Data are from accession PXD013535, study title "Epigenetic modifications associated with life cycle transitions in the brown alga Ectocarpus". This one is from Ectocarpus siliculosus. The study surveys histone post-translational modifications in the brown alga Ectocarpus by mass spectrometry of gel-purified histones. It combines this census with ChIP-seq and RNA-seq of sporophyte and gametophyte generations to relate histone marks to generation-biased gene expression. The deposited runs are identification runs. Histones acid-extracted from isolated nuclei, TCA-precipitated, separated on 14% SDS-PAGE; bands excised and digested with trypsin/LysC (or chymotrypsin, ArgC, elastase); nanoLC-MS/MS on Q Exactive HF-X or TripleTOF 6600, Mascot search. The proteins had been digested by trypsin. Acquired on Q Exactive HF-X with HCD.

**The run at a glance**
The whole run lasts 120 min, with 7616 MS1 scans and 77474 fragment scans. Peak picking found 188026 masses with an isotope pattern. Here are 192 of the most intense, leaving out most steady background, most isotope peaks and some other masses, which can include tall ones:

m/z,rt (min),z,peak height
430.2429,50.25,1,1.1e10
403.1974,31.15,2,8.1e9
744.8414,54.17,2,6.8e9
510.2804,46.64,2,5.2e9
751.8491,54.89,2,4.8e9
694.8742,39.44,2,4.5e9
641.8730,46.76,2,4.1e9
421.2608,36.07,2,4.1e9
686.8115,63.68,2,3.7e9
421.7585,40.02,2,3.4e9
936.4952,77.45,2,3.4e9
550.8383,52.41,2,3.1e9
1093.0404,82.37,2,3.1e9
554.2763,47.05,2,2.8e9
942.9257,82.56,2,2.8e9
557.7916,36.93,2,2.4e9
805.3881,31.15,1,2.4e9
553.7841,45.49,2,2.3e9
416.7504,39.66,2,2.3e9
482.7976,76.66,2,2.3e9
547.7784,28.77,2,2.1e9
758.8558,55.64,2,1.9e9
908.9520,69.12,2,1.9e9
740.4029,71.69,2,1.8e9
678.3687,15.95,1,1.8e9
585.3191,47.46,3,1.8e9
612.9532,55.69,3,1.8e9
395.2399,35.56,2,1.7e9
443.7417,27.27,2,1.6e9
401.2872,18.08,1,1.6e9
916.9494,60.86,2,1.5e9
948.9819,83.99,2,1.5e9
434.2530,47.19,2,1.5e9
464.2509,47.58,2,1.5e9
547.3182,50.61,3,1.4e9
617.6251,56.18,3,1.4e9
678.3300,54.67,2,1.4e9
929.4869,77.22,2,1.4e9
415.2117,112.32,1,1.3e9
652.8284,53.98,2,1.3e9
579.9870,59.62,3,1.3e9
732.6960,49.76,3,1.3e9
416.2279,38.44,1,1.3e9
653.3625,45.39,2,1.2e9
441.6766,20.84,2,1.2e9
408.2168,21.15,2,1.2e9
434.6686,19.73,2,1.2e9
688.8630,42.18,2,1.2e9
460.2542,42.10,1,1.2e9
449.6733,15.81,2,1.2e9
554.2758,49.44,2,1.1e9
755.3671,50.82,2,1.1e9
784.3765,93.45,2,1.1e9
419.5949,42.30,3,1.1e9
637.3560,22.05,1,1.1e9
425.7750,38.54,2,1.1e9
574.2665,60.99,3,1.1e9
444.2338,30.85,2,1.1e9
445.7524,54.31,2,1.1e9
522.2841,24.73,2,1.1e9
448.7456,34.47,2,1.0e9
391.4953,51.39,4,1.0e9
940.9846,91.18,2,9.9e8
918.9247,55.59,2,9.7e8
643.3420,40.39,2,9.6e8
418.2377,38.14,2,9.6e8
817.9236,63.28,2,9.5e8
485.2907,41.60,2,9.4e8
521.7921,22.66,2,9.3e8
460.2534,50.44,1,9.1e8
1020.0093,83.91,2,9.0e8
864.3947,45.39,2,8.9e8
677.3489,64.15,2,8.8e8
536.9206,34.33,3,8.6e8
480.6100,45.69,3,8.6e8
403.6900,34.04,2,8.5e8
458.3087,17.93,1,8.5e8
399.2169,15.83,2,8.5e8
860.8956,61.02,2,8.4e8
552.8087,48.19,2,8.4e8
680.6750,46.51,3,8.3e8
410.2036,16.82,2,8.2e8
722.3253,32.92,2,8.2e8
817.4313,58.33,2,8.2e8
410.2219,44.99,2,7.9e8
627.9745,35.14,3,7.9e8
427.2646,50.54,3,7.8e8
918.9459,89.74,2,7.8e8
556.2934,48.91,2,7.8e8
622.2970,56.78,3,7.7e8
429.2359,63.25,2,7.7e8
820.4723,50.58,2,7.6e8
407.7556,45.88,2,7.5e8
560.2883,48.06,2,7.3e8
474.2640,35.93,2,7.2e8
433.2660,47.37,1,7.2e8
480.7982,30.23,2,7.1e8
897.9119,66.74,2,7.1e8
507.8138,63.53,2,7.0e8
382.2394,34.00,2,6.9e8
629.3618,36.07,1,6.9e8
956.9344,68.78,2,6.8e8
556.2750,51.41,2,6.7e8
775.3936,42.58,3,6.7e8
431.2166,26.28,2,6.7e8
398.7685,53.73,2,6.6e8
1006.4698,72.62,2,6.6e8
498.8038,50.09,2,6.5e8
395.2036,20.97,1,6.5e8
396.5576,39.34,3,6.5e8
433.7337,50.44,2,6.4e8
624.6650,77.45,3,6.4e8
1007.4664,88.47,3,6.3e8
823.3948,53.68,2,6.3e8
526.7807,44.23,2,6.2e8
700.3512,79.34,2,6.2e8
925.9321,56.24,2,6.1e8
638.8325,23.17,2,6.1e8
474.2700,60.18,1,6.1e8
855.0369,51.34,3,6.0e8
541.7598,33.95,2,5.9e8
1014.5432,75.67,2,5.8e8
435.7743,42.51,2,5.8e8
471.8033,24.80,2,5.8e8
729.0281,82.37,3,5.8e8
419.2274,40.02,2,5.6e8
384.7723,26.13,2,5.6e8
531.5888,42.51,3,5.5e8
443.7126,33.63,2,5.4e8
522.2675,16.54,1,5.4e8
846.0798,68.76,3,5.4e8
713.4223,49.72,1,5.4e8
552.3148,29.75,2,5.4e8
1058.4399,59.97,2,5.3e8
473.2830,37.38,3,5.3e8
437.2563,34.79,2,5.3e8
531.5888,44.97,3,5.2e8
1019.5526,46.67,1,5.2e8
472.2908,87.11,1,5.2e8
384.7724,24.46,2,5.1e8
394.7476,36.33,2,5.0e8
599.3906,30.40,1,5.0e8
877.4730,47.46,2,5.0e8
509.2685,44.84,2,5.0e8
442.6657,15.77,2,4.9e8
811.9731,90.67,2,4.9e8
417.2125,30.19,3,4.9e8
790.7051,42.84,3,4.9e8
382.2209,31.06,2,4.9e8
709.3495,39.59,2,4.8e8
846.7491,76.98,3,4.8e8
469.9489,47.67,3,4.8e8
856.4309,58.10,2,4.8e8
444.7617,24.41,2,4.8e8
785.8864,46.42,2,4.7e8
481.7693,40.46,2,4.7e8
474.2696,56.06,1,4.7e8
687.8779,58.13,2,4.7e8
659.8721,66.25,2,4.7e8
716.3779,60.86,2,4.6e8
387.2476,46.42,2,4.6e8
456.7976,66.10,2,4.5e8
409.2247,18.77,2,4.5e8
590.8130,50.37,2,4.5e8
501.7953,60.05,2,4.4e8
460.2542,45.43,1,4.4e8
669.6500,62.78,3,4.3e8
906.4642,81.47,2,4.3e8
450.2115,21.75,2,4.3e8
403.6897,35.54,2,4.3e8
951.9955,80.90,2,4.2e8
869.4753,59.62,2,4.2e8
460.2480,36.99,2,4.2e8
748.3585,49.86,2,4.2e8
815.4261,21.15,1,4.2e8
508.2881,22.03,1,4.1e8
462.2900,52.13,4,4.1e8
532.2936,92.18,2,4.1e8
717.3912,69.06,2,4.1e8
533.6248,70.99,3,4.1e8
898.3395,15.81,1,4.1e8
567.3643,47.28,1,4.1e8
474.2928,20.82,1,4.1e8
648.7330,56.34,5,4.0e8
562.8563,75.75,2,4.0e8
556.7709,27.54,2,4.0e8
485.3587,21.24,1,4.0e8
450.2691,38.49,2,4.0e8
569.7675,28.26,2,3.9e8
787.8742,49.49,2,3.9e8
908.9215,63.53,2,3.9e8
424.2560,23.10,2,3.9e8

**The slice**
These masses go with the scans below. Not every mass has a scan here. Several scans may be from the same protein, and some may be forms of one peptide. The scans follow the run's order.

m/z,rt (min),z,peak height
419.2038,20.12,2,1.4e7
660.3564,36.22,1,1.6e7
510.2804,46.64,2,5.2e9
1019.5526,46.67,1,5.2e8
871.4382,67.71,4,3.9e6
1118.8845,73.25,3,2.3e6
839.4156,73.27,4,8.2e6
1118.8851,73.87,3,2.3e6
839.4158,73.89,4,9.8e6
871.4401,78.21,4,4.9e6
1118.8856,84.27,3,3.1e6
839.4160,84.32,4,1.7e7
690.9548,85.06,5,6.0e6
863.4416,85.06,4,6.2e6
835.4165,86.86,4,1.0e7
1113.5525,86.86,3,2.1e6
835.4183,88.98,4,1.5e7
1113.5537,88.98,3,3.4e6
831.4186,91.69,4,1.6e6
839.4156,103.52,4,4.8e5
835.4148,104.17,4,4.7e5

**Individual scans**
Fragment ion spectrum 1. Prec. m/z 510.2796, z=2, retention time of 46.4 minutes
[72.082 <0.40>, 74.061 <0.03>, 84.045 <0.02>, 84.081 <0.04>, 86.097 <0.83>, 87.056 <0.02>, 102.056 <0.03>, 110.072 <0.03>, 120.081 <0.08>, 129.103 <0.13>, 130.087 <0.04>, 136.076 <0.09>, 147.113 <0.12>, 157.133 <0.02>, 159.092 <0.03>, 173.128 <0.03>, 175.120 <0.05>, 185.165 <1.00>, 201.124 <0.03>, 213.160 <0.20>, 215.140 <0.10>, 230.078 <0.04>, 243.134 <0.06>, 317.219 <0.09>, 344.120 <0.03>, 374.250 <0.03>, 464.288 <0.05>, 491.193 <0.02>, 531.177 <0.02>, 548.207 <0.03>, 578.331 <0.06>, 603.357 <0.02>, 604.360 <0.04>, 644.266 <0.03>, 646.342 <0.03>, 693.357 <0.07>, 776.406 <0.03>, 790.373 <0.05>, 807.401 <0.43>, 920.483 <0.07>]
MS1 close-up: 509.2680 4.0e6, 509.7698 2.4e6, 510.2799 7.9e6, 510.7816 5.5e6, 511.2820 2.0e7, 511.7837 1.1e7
Labelled peaks: 147.113 -> y1 +K | 317.219 -> y3 +GI | 464.288 -> y4 +F | 578.331 -> y5 +N | 693.357 -> y6 +D | 807.401 -> y7 +N | 920.483 -> y8 +I | 213.160 -> b2 +VI | 129.103 -> y1-H2O | 130.087 -> y1-NH3 | 790.373 -> y7-NH3 | 185.165 -> a2 | 230.078 -> int. ND | 344.120 -> int. NDN | 491.193 -> int. NDNF | 72.082 -> imm V | 84.081 -> imm K-NH3 | 86.097 -> imm L/I | 87.056 -> imm N | 120.081 -> imm F
Putative IDs:
* VINDNFGIK - 0.99
Protein: Glyceraldehyde-3-phosphate dehydrogenase (GAP, D7FSU9)

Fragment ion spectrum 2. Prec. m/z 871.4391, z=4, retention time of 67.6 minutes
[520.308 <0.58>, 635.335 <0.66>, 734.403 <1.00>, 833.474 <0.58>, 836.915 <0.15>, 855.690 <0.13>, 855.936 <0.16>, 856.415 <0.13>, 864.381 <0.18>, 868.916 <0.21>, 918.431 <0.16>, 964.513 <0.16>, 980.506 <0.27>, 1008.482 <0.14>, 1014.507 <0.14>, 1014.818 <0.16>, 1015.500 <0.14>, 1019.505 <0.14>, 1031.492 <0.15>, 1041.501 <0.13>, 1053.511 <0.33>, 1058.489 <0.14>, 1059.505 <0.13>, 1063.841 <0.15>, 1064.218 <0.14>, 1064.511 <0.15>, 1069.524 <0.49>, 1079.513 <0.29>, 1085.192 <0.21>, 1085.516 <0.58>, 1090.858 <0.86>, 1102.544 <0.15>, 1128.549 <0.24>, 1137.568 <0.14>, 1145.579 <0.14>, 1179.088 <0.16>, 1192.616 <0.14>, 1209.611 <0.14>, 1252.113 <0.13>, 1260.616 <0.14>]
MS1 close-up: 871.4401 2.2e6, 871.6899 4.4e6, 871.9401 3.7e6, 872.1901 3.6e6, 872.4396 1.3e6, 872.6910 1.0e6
Labelled peaks: 520.308 -> y5 | 635.335 -> y6 +D | 734.403 -> y7 +V | 833.474 -> y8 +V | 980.506 -> y9 +M[+15.9949] | 1209.611 -> y11 +TQ | 868.916 -> y16^2+ | 1019.505 -> y19^2+ +TTV | 1014.507 -> y28^3+ | 1090.858 -> y30^3+ +ND | 1128.549 -> y31^3+ +I | 1137.568 -> b21^2+ | 1252.113 -> b23^2+ +TQ | 836.915 -> y16-CH4SO^2+ | 856.415 -> b8-NH3 | 1179.088 -> b22-H2O^2+
Putative IDs:
* VINDNFGIKEALMTTVHAM[+15.9949]TATQM[+15.9949]VVDGTSKK - 0.85
Protein: Glyceraldehyde-3-phosphate dehydrogenase (GAP, D7FSU9)

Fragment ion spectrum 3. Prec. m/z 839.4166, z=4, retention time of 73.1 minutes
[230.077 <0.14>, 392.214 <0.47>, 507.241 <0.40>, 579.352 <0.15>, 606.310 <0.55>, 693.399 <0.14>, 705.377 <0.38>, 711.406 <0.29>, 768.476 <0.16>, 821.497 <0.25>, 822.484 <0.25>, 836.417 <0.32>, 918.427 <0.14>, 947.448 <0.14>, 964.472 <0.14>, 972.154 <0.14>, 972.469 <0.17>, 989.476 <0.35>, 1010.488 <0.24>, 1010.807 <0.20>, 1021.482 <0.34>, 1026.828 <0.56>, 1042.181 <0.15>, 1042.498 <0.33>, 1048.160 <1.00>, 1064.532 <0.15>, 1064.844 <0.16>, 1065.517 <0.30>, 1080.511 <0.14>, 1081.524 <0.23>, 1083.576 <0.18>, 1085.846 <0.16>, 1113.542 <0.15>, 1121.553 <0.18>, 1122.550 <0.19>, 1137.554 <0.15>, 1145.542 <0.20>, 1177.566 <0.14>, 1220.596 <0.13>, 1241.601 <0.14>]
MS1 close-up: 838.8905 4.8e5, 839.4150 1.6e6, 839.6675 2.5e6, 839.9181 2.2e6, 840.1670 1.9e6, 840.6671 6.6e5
Relative to scan 2, the neutral mass is about 128.09 Da lighter. Moved by the same mass, divided by the ion's charge: that scan's y5 to 392.214 (y4 here), y6 to 507.241 (y5 here), y7 to 606.310 (y6 here), y8 to 705.377 (y7 here), y30^3+ to 1048.160 (y29^3+ here).
Labelled peaks: 392.214 -> y4 | 507.241 -> y5 +D | 606.310 -> y6 +V | 705.377 -> y7 +V | 836.417 -> y8 +M | 964.472 -> y9 +Q | 1065.517 -> y10 +T | 947.448 -> y18^2+ | 1177.566 -> y22^2+ | 1241.601 -> y23^2+ +K | 1048.160 -> y29^3+ | 1085.846 -> y30^3+ +I | 1145.542 -> b21^2+ | 1220.596 -> y12-NH3 | 1113.542 -> b10-NH3 | 230.077 -> int. ND
Putative IDs:
* VINDNFGIKEALM[+15.9949]TTVHAM[+15.9949]TATQMVVDGTSK - 0.90
Protein: Glyceraldehyde-3-phosphate dehydrogenase (GAP, D7FSU9)

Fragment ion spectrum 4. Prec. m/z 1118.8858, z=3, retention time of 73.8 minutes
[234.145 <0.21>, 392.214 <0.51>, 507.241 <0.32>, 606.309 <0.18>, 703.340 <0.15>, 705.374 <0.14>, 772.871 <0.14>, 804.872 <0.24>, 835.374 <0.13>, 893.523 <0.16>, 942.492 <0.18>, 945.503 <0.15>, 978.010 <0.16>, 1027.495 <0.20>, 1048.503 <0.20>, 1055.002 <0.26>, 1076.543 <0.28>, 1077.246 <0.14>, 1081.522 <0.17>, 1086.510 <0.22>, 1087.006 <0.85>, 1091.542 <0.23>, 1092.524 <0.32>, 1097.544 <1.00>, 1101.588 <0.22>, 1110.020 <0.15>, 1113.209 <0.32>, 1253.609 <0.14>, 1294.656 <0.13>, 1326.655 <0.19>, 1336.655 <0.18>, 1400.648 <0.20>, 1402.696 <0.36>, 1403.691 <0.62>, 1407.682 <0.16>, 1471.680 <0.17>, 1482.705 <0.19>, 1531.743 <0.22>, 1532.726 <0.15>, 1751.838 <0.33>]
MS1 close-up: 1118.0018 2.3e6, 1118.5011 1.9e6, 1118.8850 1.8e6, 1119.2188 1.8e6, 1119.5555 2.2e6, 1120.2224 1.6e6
Same neutral mass as scan 3, at another charge. A modification may sit on another residue here, which would move the fragments between the two sites. Recurring here: scan 3's y4, y5, y6 and y7.
Labelled peaks: 234.145 -> y2 +SK | 392.214 -> y4 +GT | 507.241 -> y5 +D | 606.309 -> y6 +V | 705.374 -> y7 +V | 1081.522 -> y10 +TQM[+15.9949] | 1253.609 -> y12 +TA | 1400.648 -> y13 +M[+15.9949] | 1471.680 -> y14 +A | 804.872 -> y15^2+ +H | 1326.655 -> y25^2+ | 703.340 -> b6 | 942.492 -> b17^2+ | 978.010 -> b18^2+ +A | 1407.682 -> y14-CH4SO | 772.871 -> y15-CH4SO^2+ | 1294.656 -> y25-CH4SO^2+ | 1113.209 -> prec-NH3^3+
Putative IDs:
* VINDNFGIKEALMTTVHAM[+15.9949]TATQM[+15.9949]VVDGTSK - 0.90
Protein: Glyceraldehyde-3-phosphate dehydrogenase (GAP, D7FSU9)

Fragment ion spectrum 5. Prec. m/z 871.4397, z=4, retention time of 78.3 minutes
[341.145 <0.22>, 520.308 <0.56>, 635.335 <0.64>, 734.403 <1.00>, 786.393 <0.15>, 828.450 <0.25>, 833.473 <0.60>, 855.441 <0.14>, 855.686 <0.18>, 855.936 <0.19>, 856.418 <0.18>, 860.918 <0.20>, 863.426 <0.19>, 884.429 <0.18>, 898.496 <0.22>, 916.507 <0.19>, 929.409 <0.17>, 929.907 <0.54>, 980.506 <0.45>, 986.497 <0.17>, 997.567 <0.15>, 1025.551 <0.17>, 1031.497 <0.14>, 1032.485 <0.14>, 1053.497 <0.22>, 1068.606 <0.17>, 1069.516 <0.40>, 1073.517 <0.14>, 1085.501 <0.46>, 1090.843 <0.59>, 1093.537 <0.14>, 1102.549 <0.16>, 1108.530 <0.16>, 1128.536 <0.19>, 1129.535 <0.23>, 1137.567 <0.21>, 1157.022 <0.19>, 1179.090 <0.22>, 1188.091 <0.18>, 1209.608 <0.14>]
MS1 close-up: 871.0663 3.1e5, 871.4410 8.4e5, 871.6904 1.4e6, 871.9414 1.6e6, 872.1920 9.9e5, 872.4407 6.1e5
Same precursor as scan 2, but 11 min later. A modification may sit on another residue here, which would move the fragments between the two sites. The peaks in common include that scan's b21^2+, y5, y6, y7, y8, y9 and y11.
Labelled peaks: 520.308 -> y5 | 635.335 -> y6 +D | 734.403 -> y7 +V | 833.473 -> y8 +V | 980.506 -> y9 +M[+15.9949] | 1209.608 -> y11 +TQ | 860.918 -> y16^2+ | 1137.567 -> b21^2+ | 1188.091 -> b22^2+ +T | 916.507 -> y9-CH4SO | 855.441 -> b8-H2O | 856.418 -> b8-NH3 | 1093.537 -> b20-NH3^2+ | 1179.090 -> b22-H2O^2+
Putative IDs:
* VINDNFGIKEALM[+15.9949]TTVHAMTATQM[+15.9949]VVDGTSKK - 0.80
* VINDNFGIKEALMTTVHAM[+15.9949]TATQM[+15.9949]VVDGTSKK - 0.10
Same sequence; the site is what is uncertain.
Protein: Glyceraldehyde-3-phosphate dehydrogenase (GAP, D7FSU9)

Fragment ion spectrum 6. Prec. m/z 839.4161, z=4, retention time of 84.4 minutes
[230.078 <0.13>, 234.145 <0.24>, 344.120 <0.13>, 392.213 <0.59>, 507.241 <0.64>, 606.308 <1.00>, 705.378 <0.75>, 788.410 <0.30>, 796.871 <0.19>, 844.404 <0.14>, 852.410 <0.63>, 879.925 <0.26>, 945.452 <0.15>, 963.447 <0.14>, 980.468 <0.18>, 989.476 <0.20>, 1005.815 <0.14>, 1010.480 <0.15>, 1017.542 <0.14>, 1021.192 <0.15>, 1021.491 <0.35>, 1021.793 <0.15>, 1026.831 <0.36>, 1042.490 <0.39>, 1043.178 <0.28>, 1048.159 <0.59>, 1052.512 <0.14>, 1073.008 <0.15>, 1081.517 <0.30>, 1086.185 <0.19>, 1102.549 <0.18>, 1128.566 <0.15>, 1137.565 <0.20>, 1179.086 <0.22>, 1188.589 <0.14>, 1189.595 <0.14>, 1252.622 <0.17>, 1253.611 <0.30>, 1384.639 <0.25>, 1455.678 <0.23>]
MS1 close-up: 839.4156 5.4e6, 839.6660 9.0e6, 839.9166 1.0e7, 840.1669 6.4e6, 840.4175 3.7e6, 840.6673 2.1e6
The same neutral mass as scan 4, in a different charge state, but 11 min later. A modification may sit on another residue here, which would move the fragments between the two sites. Shared peaks include that scan's y2, y4, y5, y6, y7, y10 and y12.
Labelled peaks: 234.145 -> y2 +SK | 392.213 -> y4 +GT | 507.241 -> y5 +D | 606.308 -> y6 +V | 705.378 -> y7 +V | 852.410 -> y8 +M[+15.9949] | 980.468 -> y9 +Q | 1081.517 -> y10 +T | 1253.611 -> y12 +TA | 1384.639 -> y13 +M | 1455.678 -> y14 +A | 796.871 -> y15^2+ +H | 1048.159 -> y29^3+ | 1137.565 -> b21^2+ | 788.410 -> y8-CH4SO | 963.447 -> y9-NH3 | 1128.566 -> b21-H2O^2+ | 1179.086 -> b22-H2O^2+ | 230.078 -> int. ND | 344.120 -> int. NDN
Putative IDs:
* VINDNFGIKEALM[+15.9949]TTVHAMTATQM[+15.9949]VVDGTSK - 0.90
Protein: Glyceraldehyde-3-phosphate dehydrogenase (GAP, D7FSU9)

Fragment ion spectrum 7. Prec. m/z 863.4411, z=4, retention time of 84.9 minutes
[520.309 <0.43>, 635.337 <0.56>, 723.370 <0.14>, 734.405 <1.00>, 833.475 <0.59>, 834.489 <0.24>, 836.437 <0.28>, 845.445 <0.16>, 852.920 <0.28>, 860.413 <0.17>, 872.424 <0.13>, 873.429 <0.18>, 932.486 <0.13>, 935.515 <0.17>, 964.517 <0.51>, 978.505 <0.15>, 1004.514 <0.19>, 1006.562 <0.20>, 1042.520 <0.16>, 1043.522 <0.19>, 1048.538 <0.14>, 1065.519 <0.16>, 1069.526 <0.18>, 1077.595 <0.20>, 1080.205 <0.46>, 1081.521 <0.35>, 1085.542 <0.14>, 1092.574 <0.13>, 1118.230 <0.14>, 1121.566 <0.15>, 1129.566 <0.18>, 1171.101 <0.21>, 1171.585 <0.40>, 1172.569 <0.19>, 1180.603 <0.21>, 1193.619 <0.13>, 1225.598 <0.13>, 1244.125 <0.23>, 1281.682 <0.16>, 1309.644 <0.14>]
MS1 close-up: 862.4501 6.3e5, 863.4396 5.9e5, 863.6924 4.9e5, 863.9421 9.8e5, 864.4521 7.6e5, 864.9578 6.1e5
Relative to scan 2, the neutral mass is about 31.99 Da lighter. Recurring here: scan 2's y5, y6, y7 and y8. Moved by the same mass, divided by the ion's charge: that scan's y16^2+ to 852.920, y30^3+ to 1080.205.
Labelled peaks: 520.309 -> y5 | 635.337 -> y6 +D | 734.405 -> y7 +V | 833.475 -> y8 +V | 964.517 -> y9 +M | 1092.574 -> y10 +Q | 1193.619 -> y11 +T | 852.920 -> y16^2+ | 1225.598 -> y23^2+ | 1080.205 -> y30^3+ | 723.370 -> b13^2+ | 1043.522 -> b19^2+ | 1129.566 -> b21^2+ +TA | 1244.125 -> b23^2+ +TQ | 1309.644 -> b24^2+ +M | 873.429 -> b24^3+ | 1085.542 -> b20-NH3^2+ | 1171.101 -> b22-H2O^2+ | 1171.585 -> b22-NH3^2+
Putative IDs:
* VINDNFGIKEALMTTVHAMTATQMVVDGTSKK - 0.90
Protein: Glyceraldehyde-3-phosphate dehydrogenase (GAP, D7FSU9)

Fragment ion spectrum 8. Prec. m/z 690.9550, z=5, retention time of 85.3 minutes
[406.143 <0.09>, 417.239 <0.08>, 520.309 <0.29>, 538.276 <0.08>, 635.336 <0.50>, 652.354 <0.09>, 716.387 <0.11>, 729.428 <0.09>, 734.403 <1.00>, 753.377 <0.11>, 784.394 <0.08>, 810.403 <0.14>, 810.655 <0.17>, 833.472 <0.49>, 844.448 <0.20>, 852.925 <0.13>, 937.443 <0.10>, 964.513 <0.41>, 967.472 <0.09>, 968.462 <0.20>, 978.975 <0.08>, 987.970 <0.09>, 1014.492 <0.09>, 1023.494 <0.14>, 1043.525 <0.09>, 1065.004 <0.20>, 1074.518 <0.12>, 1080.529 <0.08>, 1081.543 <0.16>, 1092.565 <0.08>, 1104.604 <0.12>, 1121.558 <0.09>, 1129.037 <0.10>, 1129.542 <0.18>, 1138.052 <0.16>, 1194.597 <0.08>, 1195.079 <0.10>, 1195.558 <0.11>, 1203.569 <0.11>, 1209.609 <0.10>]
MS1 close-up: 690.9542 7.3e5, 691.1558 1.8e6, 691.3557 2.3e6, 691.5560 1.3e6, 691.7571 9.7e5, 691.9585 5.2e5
The same neutral mass as scan 7, at another charge and at about the same time. The peaks in common include scan 7's b19^2+, y5, y6, y7, y8, y9, y10 and y16^2+.
Labelled peaks: 520.309 -> y5 | 635.336 -> y6 +D | 734.403 -> y7 +V | 833.472 -> y8 +V | 417.239 -> y8^2+ | 964.513 -> y9 +M | 1092.565 -> y10 +Q | 784.394 -> y15^2+ | 852.925 -> y16^2+ +H | 1043.525 -> b19^2+ | 753.377 -> b21^3+ +TA | 716.387 -> y7-H2O | 538.276 -> y10-NH3^2+
Putative IDs:
* VINDNFGIKEALMTTVHAMTATQMVVDGTSKK - 0.90
Protein: Glyceraldehyde-3-phosphate dehydrogenase (GAP, D7FSU9)

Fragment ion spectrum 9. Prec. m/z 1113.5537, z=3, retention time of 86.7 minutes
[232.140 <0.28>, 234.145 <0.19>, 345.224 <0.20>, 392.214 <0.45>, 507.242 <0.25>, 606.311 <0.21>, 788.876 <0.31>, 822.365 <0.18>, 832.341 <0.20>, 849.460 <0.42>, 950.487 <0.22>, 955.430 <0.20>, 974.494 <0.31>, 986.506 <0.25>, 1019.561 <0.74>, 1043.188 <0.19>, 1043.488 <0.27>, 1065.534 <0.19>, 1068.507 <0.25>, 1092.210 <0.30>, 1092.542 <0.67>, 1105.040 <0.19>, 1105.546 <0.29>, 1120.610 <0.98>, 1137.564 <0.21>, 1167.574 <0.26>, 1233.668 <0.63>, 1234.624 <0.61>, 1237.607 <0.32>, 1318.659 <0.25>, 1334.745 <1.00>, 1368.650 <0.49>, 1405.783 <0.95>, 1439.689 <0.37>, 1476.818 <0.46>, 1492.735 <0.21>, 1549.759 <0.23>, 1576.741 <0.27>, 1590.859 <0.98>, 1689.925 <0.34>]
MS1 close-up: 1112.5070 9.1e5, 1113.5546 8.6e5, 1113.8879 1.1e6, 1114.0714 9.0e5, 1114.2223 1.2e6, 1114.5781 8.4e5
Relative to scan 6, this peptide measures about 16.00 Da lighter. Recurring here: that scan's b21^2+, y2, y4, y5 and y6. Moved by the same mass, divided by the ion's charge: that scan's y10 to 1065.534, y12 to 1237.607, y13 to 1368.650, y14 to 1439.689, y15^2+ to 788.876.
Labelled peaks: 234.145 -> y2 +SK | 392.214 -> y4 +GT | 507.242 -> y5 +D | 606.311 -> y6 +V | 1065.534 -> y10 | 1237.607 -> y12 +TA | 1368.650 -> y13 +M | 1439.689 -> y14 +A | 1576.741 -> y15 +H | 788.876 -> y15^2+ | 1105.040 -> y21^2+ | 1318.659 -> y25^2+ | 950.487 -> b17^2+ | 1137.564 -> b21^2+ | 1105.546 -> y21^2+ 13C
Putative IDs:
* VINDNFGIKEALM[+15.9949]TTVHAMTATQMVVDGTSK - 0.90
Protein: Glyceraldehyde-3-phosphate dehydrogenase (GAP, D7FSU9)

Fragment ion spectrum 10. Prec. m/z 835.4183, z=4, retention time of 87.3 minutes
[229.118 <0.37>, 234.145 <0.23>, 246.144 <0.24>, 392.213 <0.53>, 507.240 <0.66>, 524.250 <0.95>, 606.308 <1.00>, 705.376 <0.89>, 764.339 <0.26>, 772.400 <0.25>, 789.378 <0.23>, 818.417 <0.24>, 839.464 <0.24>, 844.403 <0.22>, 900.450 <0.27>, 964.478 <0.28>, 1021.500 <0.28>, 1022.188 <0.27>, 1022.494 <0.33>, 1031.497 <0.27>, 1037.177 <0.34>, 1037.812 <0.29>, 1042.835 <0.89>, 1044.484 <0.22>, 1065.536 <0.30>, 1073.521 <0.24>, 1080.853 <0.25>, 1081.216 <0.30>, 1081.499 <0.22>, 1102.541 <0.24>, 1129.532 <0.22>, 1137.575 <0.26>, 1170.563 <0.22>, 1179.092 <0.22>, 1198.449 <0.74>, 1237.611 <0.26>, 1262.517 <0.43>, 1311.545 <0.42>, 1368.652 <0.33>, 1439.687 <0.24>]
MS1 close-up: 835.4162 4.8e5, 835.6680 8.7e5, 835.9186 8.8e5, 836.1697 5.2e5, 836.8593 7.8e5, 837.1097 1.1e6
Same neutral mass as scan 9, in a different charge state. Shared peaks include scan 9's b21^2+, y2, y4, y5, y6, y12, y13 and y14.
Labelled peaks: 234.145 -> y2 +SK | 392.213 -> y4 +GT | 507.240 -> y5 +D | 606.308 -> y6 +V | 705.376 -> y7 +V | 964.478 -> y9 +QM | 1237.611 -> y12 +TAT | 1368.652 -> y13 +M | 1439.687 -> y14 +A | 1042.835 -> y29^3+ | 1137.575 -> b21^2+ | 818.417 -> y8-H2O | 1179.092 -> b22-H2O^2+
Putative IDs:
* VINDNFGIKEALM[+15.9949]TTVHAMTATQMVVDGTSK - 0.90
Protein: Glyceraldehyde-3-phosphate dehydrogenase (GAP, D7FSU9)

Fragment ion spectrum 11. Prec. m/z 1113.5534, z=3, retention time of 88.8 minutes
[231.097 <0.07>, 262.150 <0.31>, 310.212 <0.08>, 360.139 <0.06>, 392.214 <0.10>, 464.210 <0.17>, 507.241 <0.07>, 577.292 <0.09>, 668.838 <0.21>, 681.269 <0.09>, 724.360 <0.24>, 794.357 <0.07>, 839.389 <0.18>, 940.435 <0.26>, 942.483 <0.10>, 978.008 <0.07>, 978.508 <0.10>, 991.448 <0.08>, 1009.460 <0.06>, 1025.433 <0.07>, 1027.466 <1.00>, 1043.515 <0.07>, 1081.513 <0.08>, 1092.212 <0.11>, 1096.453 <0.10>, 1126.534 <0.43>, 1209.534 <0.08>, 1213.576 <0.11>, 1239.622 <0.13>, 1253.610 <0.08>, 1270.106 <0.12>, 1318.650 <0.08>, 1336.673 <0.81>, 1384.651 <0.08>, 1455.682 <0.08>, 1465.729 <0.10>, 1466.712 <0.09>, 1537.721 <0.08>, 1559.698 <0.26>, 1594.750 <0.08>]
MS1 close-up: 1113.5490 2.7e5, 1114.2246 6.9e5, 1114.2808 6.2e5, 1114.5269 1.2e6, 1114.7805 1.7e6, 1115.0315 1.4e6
The same precursor as scan 9, but 2 min later. A modification may sit on another residue here, which would move the fragments between the two sites. Recurring here: scan 9's y4, y5 and y25^2+.
Labelled peaks: 392.214 -> y4 | 507.241 -> y5 +D | 1081.513 -> y10 | 1253.610 -> y12 +TA | 1384.651 -> y13 +M | 1455.682 -> y14 +A | 1318.650 -> y25^2+ | 942.483 -> b17^2+ | 978.008 -> b18^2+ +A | 1043.515 -> b19^2+ +M | 1465.729 -> b27-NH3^2+ | 1092.212 -> prec-CH4SO^3+ | 978.508 -> b18^2+ 13C
Putative IDs:
* VINDNFGIKEALMTTVHAMTATQM[+15.9949]VVDGTSK - 0.60
Protein: Glyceraldehyde-3-phosphate dehydrogenase (GAP, D7FSU9), if the peptide is right

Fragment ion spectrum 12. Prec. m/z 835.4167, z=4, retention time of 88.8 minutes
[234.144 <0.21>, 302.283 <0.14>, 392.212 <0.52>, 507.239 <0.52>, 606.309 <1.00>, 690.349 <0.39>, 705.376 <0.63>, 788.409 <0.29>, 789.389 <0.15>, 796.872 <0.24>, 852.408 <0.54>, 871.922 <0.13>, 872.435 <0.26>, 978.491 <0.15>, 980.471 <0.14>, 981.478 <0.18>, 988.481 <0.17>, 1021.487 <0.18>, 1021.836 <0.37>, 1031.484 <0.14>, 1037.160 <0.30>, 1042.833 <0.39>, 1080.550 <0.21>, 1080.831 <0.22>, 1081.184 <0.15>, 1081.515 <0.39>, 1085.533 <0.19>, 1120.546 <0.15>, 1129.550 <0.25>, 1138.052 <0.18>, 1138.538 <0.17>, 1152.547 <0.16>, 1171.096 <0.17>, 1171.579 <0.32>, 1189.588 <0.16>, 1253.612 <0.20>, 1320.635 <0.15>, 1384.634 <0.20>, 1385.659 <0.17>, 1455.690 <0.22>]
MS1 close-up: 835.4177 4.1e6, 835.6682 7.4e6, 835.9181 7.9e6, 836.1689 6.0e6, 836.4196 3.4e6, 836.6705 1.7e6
The same neutral mass as scan 9, at another charge, but 2 min later. A modification may sit on another residue here, which would move the fragments between the two sites. Shared peaks include that scan's y2, y4, y5 and y6.
Labelled peaks: 234.144 -> y2 +SK | 392.212 -> y4 +GT | 507.239 -> y5 +D | 606.309 -> y6 +V | 705.376 -> y7 +V | 852.408 -> y8 +M[+15.9949] | 980.471 -> y9 +Q | 1081.515 -> y10 +T | 1152.547 -> y11 +A | 1253.612 -> y12 +T | 1384.634 -> y13 +M | 1455.690 -> y14 +A | 796.872 -> y15^2+ +H | 1042.833 -> y29^3+ | 788.409 -> y8-CH4SO | 1320.635 -> y13-CH4SO | 1085.533 -> b20-NH3^2+ | 1120.546 -> b21-H2O^2+ | 1171.096 -> b22-H2O^2+ | 1171.579 -> b22-NH3^2+
Putative IDs:
* VINDNFGIKEALMTTVHAMTATQM[+15.9949]VVDGTSK - 0.99
Protein: Glyceraldehyde-3-phosphate dehydrogenase (GAP, D7FSU9)

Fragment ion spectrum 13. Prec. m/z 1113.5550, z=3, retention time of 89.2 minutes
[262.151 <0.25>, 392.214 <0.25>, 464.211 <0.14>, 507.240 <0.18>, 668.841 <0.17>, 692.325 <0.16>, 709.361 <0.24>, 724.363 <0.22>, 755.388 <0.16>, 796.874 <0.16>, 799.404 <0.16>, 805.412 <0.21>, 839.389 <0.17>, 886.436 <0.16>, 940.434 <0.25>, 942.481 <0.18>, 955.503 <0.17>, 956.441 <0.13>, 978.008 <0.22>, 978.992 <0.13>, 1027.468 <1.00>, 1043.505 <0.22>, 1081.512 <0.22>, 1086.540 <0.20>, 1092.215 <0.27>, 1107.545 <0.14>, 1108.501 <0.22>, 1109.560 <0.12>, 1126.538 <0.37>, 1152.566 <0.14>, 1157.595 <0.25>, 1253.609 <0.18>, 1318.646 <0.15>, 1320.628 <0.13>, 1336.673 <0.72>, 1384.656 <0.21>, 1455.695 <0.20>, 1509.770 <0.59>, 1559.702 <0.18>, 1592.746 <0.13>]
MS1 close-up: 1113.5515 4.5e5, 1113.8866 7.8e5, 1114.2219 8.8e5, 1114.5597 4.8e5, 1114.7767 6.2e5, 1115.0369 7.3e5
Same precursor as scan 9, but 2 min later. A modification may sit on another residue here, which would move the fragments between the two sites. Shared peaks include that scan's y4, y5 and y25^2+.
Labelled peaks: 392.214 -> y4 | 507.240 -> y5 +D | 1081.512 -> y10 | 1152.566 -> y11 +A | 1253.609 -> y12 +T | 1384.656 -> y13 +M | 1455.695 -> y14 +A | 1592.746 -> y15 +H | 796.874 -> y15^2+ | 1318.646 -> y25^2+ | 942.481 -> b17^2+ | 978.008 -> b18^2+ +A | 1092.215 -> prec-CH4SO^3+ | 1107.545 -> prec-H2O^3+
Putative IDs:
* VINDNFGIKEALMTTVHAMTATQM[+15.9949]VVDGTSK - 0.90
Protein: Glyceraldehyde-3-phosphate dehydrogenase (GAP, D7FSU9)

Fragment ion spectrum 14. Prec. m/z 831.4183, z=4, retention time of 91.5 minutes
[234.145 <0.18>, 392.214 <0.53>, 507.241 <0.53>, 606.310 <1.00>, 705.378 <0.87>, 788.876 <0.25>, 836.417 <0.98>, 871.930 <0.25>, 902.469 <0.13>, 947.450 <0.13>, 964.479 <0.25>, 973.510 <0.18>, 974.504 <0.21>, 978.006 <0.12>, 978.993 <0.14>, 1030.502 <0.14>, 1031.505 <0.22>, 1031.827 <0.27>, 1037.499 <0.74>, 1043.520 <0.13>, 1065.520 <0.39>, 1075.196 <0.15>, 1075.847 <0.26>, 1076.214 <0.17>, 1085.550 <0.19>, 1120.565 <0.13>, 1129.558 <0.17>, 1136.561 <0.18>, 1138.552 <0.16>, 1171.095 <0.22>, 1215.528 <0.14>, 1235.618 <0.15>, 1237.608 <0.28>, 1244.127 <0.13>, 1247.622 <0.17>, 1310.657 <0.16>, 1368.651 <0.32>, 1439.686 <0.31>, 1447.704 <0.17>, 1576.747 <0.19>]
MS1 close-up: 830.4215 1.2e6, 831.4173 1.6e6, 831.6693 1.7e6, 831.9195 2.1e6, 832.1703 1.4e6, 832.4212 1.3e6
Compared with scan 12, the neutral mass is about 15.99 Da lighter. The peaks in common include scan 12's y2, y4, y5, y6 and y7. Moved by the same mass: scan 12's y8 to 836.417, y9 to 964.479, y10 to 1065.520, y11 to 1136.561, y12 to 1237.608.
Labelled peaks: 234.145 -> y2 +SK | 392.214 -> y4 +GT | 507.241 -> y5 +D | 606.310 -> y6 +V | 705.378 -> y7 +V | 836.417 -> y8 +M | 964.479 -> y9 +Q | 1065.520 -> y10 +T | 1136.561 -> y11 +A | 1237.608 -> y12 +T | 1368.651 -> y13 +M | 1439.686 -> y14 +A | 1576.747 -> y15 +H | 788.876 -> y15^2+ | 1310.657 -> y25^2+ | 1037.499 -> y29^3+ | 1075.196 -> y30^3+ +I | 978.006 -> b18^2+ | 1043.520 -> b19^2+ +M | 1129.558 -> b21^2+ +TA | 1244.127 -> b23^2+ +TQ | 1030.502 -> b29^3+ | 947.450 -> y9-NH3 | 1120.565 -> b21-H2O^2+ | 1171.095 -> b22-H2O^2+ | 1235.618 -> b23-NH3^2+
Putative IDs:
* VINDNFGIKEALMTTVHAMTATQMVVDGTSK - 0.99
Protein: Glyceraldehyde-3-phosphate dehydrogenase (GAP, D7FSU9)

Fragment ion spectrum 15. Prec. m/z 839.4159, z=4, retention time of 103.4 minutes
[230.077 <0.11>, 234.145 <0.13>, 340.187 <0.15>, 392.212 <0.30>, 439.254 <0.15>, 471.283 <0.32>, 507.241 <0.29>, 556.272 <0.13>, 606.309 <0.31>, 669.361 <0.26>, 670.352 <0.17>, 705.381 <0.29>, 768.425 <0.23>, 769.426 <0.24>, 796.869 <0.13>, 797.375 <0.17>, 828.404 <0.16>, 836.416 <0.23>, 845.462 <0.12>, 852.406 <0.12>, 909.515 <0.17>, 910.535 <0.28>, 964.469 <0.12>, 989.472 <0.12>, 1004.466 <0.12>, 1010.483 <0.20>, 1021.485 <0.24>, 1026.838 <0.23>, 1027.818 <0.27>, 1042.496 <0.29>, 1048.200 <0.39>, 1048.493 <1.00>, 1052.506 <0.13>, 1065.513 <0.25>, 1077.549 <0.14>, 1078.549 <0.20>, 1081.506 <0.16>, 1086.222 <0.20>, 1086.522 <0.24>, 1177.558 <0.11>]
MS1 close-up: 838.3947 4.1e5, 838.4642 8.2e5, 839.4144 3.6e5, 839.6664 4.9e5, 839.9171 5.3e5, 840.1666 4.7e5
The same precursor as scan 6, but 19 min later. A modification may sit on another residue here, which would move the fragments between the two sites. The peaks in common include that scan's y2, y4, y5, y6, y7 and y15^2+.
Labelled peaks: 234.145 -> y2 +SK | 392.212 -> y4 +GT | 507.241 -> y5 +D | 606.309 -> y6 +V | 705.381 -> y7 +V | 836.416 -> y8 +M | 964.469 -> y9 +Q | 1065.513 -> y10 +T | 796.869 -> y15^2+ | 1177.558 -> y22^2+ | 556.272 -> b5 | 1048.493 -> y10-NH3 | 797.375 -> y15^2+ 13C
Putative IDs:
* VINDNFGIKEALM[+15.9949]TTVHAM[+15.9949]TATQMVVDGTSK - 0.85
Protein: Glyceraldehyde-3-phosphate dehydrogenase (GAP, D7FSU9)

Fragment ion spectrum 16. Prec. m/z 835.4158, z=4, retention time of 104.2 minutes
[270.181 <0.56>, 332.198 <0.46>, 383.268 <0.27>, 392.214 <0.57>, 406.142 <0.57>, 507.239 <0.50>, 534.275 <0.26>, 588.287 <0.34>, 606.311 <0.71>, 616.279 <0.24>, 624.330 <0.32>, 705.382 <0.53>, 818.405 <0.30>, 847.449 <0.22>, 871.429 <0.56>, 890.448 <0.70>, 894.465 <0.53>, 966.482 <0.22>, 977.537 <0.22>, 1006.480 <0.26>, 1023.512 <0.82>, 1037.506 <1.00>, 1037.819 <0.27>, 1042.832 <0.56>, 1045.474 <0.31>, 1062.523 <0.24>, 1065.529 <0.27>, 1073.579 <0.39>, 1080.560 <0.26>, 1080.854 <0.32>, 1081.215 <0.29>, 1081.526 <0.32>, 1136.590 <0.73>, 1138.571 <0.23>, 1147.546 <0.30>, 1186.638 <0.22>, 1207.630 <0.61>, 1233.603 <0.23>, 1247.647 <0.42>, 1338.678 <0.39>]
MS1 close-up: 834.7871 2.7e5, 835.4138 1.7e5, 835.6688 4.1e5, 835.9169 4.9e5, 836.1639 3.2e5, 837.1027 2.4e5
Labelled peaks: 392.214 -> y4 | 507.239 -> y5 +D | 606.311 -> y6 +V | 705.382 -> y7 +V | 1065.529 -> y10 +TQM | 1233.603 -> y23^2+ | 966.482 -> y27^3+ | 1042.832 -> y29^3+ +ND | 588.287 -> y6-H2O | 818.405 -> y8-H2O
Putative IDs:
* VINDNFGIKEALMTTVHAM[+15.9949]TATQMVVDGTSK - 0.40
* VINDNFGIKEALM[+15.9949]TTVHAMTATQMVVDGTSK - 0.35
* VINDNFGIKEALMTTVHAMTATQM[+15.9949]VVDGTSK - 0.15
Same sequence; the site is what is uncertain.
Protein: Glyceraldehyde-3-phosphate dehydrogenase (GAP, D7FSU9)

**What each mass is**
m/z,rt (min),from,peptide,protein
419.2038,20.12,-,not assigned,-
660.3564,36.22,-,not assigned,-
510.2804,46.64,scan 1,VINDNFGIK,GAP
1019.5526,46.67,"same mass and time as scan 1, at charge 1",VINDNFGIK,GAP
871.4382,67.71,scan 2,VINDNFGIKEALMTTVHAM[+15.9949]TATQM[+15.9949]VVDGTSKK,GAP
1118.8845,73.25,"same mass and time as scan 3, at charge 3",VINDNFGIKEALM[+15.9949]TTVHAM[+15.9949]TATQMVVDGTSK,GAP
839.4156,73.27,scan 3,VINDNFGIKEALM[+15.9949]TTVHAM[+15.9949]TATQMVVDGTSK,GAP
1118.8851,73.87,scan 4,VINDNFGIKEALMTTVHAM[+15.9949]TATQM[+15.9949]VVDGTSK,GAP
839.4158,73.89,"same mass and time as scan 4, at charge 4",VINDNFGIKEALMTTVHAM[+15.9949]TATQM[+15.9949]VVDGTSK,GAP
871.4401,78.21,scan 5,VINDNFGIKEALM[+15.9949]TTVHAMTATQM[+15.9949]VVDGTSKK (site uncertain),GAP
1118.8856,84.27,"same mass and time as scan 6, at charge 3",VINDNFGIKEALM[+15.9949]TTVHAMTATQM[+15.9949]VVDGTSK,GAP
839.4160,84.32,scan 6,VINDNFGIKEALM[+15.9949]TTVHAMTATQM[+15.9949]VVDGTSK,GAP
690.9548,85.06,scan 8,VINDNFGIKEALMTTVHAMTATQMVVDGTSKK,GAP
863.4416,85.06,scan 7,VINDNFGIKEALMTTVHAMTATQMVVDGTSKK,GAP
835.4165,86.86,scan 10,VINDNFGIKEALM[+15.9949]TTVHAMTATQMVVDGTSK,GAP
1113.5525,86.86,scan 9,VINDNFGIKEALM[+15.9949]TTVHAMTATQMVVDGTSK,GAP
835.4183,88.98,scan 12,VINDNFGIKEALMTTVHAMTATQM[+15.9949]VVDGTSK,GAP
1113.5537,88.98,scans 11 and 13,VINDNFGIKEALMTTVHAMTATQM[+15.9949]VVDGTSK,GAP
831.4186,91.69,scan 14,VINDNFGIKEALMTTVHAMTATQMVVDGTSK,GAP
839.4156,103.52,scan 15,VINDNFGIKEALM[+15.9949]TTVHAM[+15.9949]TATQMVVDGTSK,GAP
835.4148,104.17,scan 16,VINDNFGIKEALMTTVHAM[+15.9949]TATQMVVDGTSK (site uncertain),GAP

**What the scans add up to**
- Scans 1, 2, 3, 4, 5, 6, 7, 8, 9, 10, 12, 13, 14, 15 and 16: 3 peptides of Glyceraldehyde-3-phosphate dehydrogenase (GAP, D7FSU9). These scans cover residues 205-236 of its 385 residues. Scan 11 may belong here too.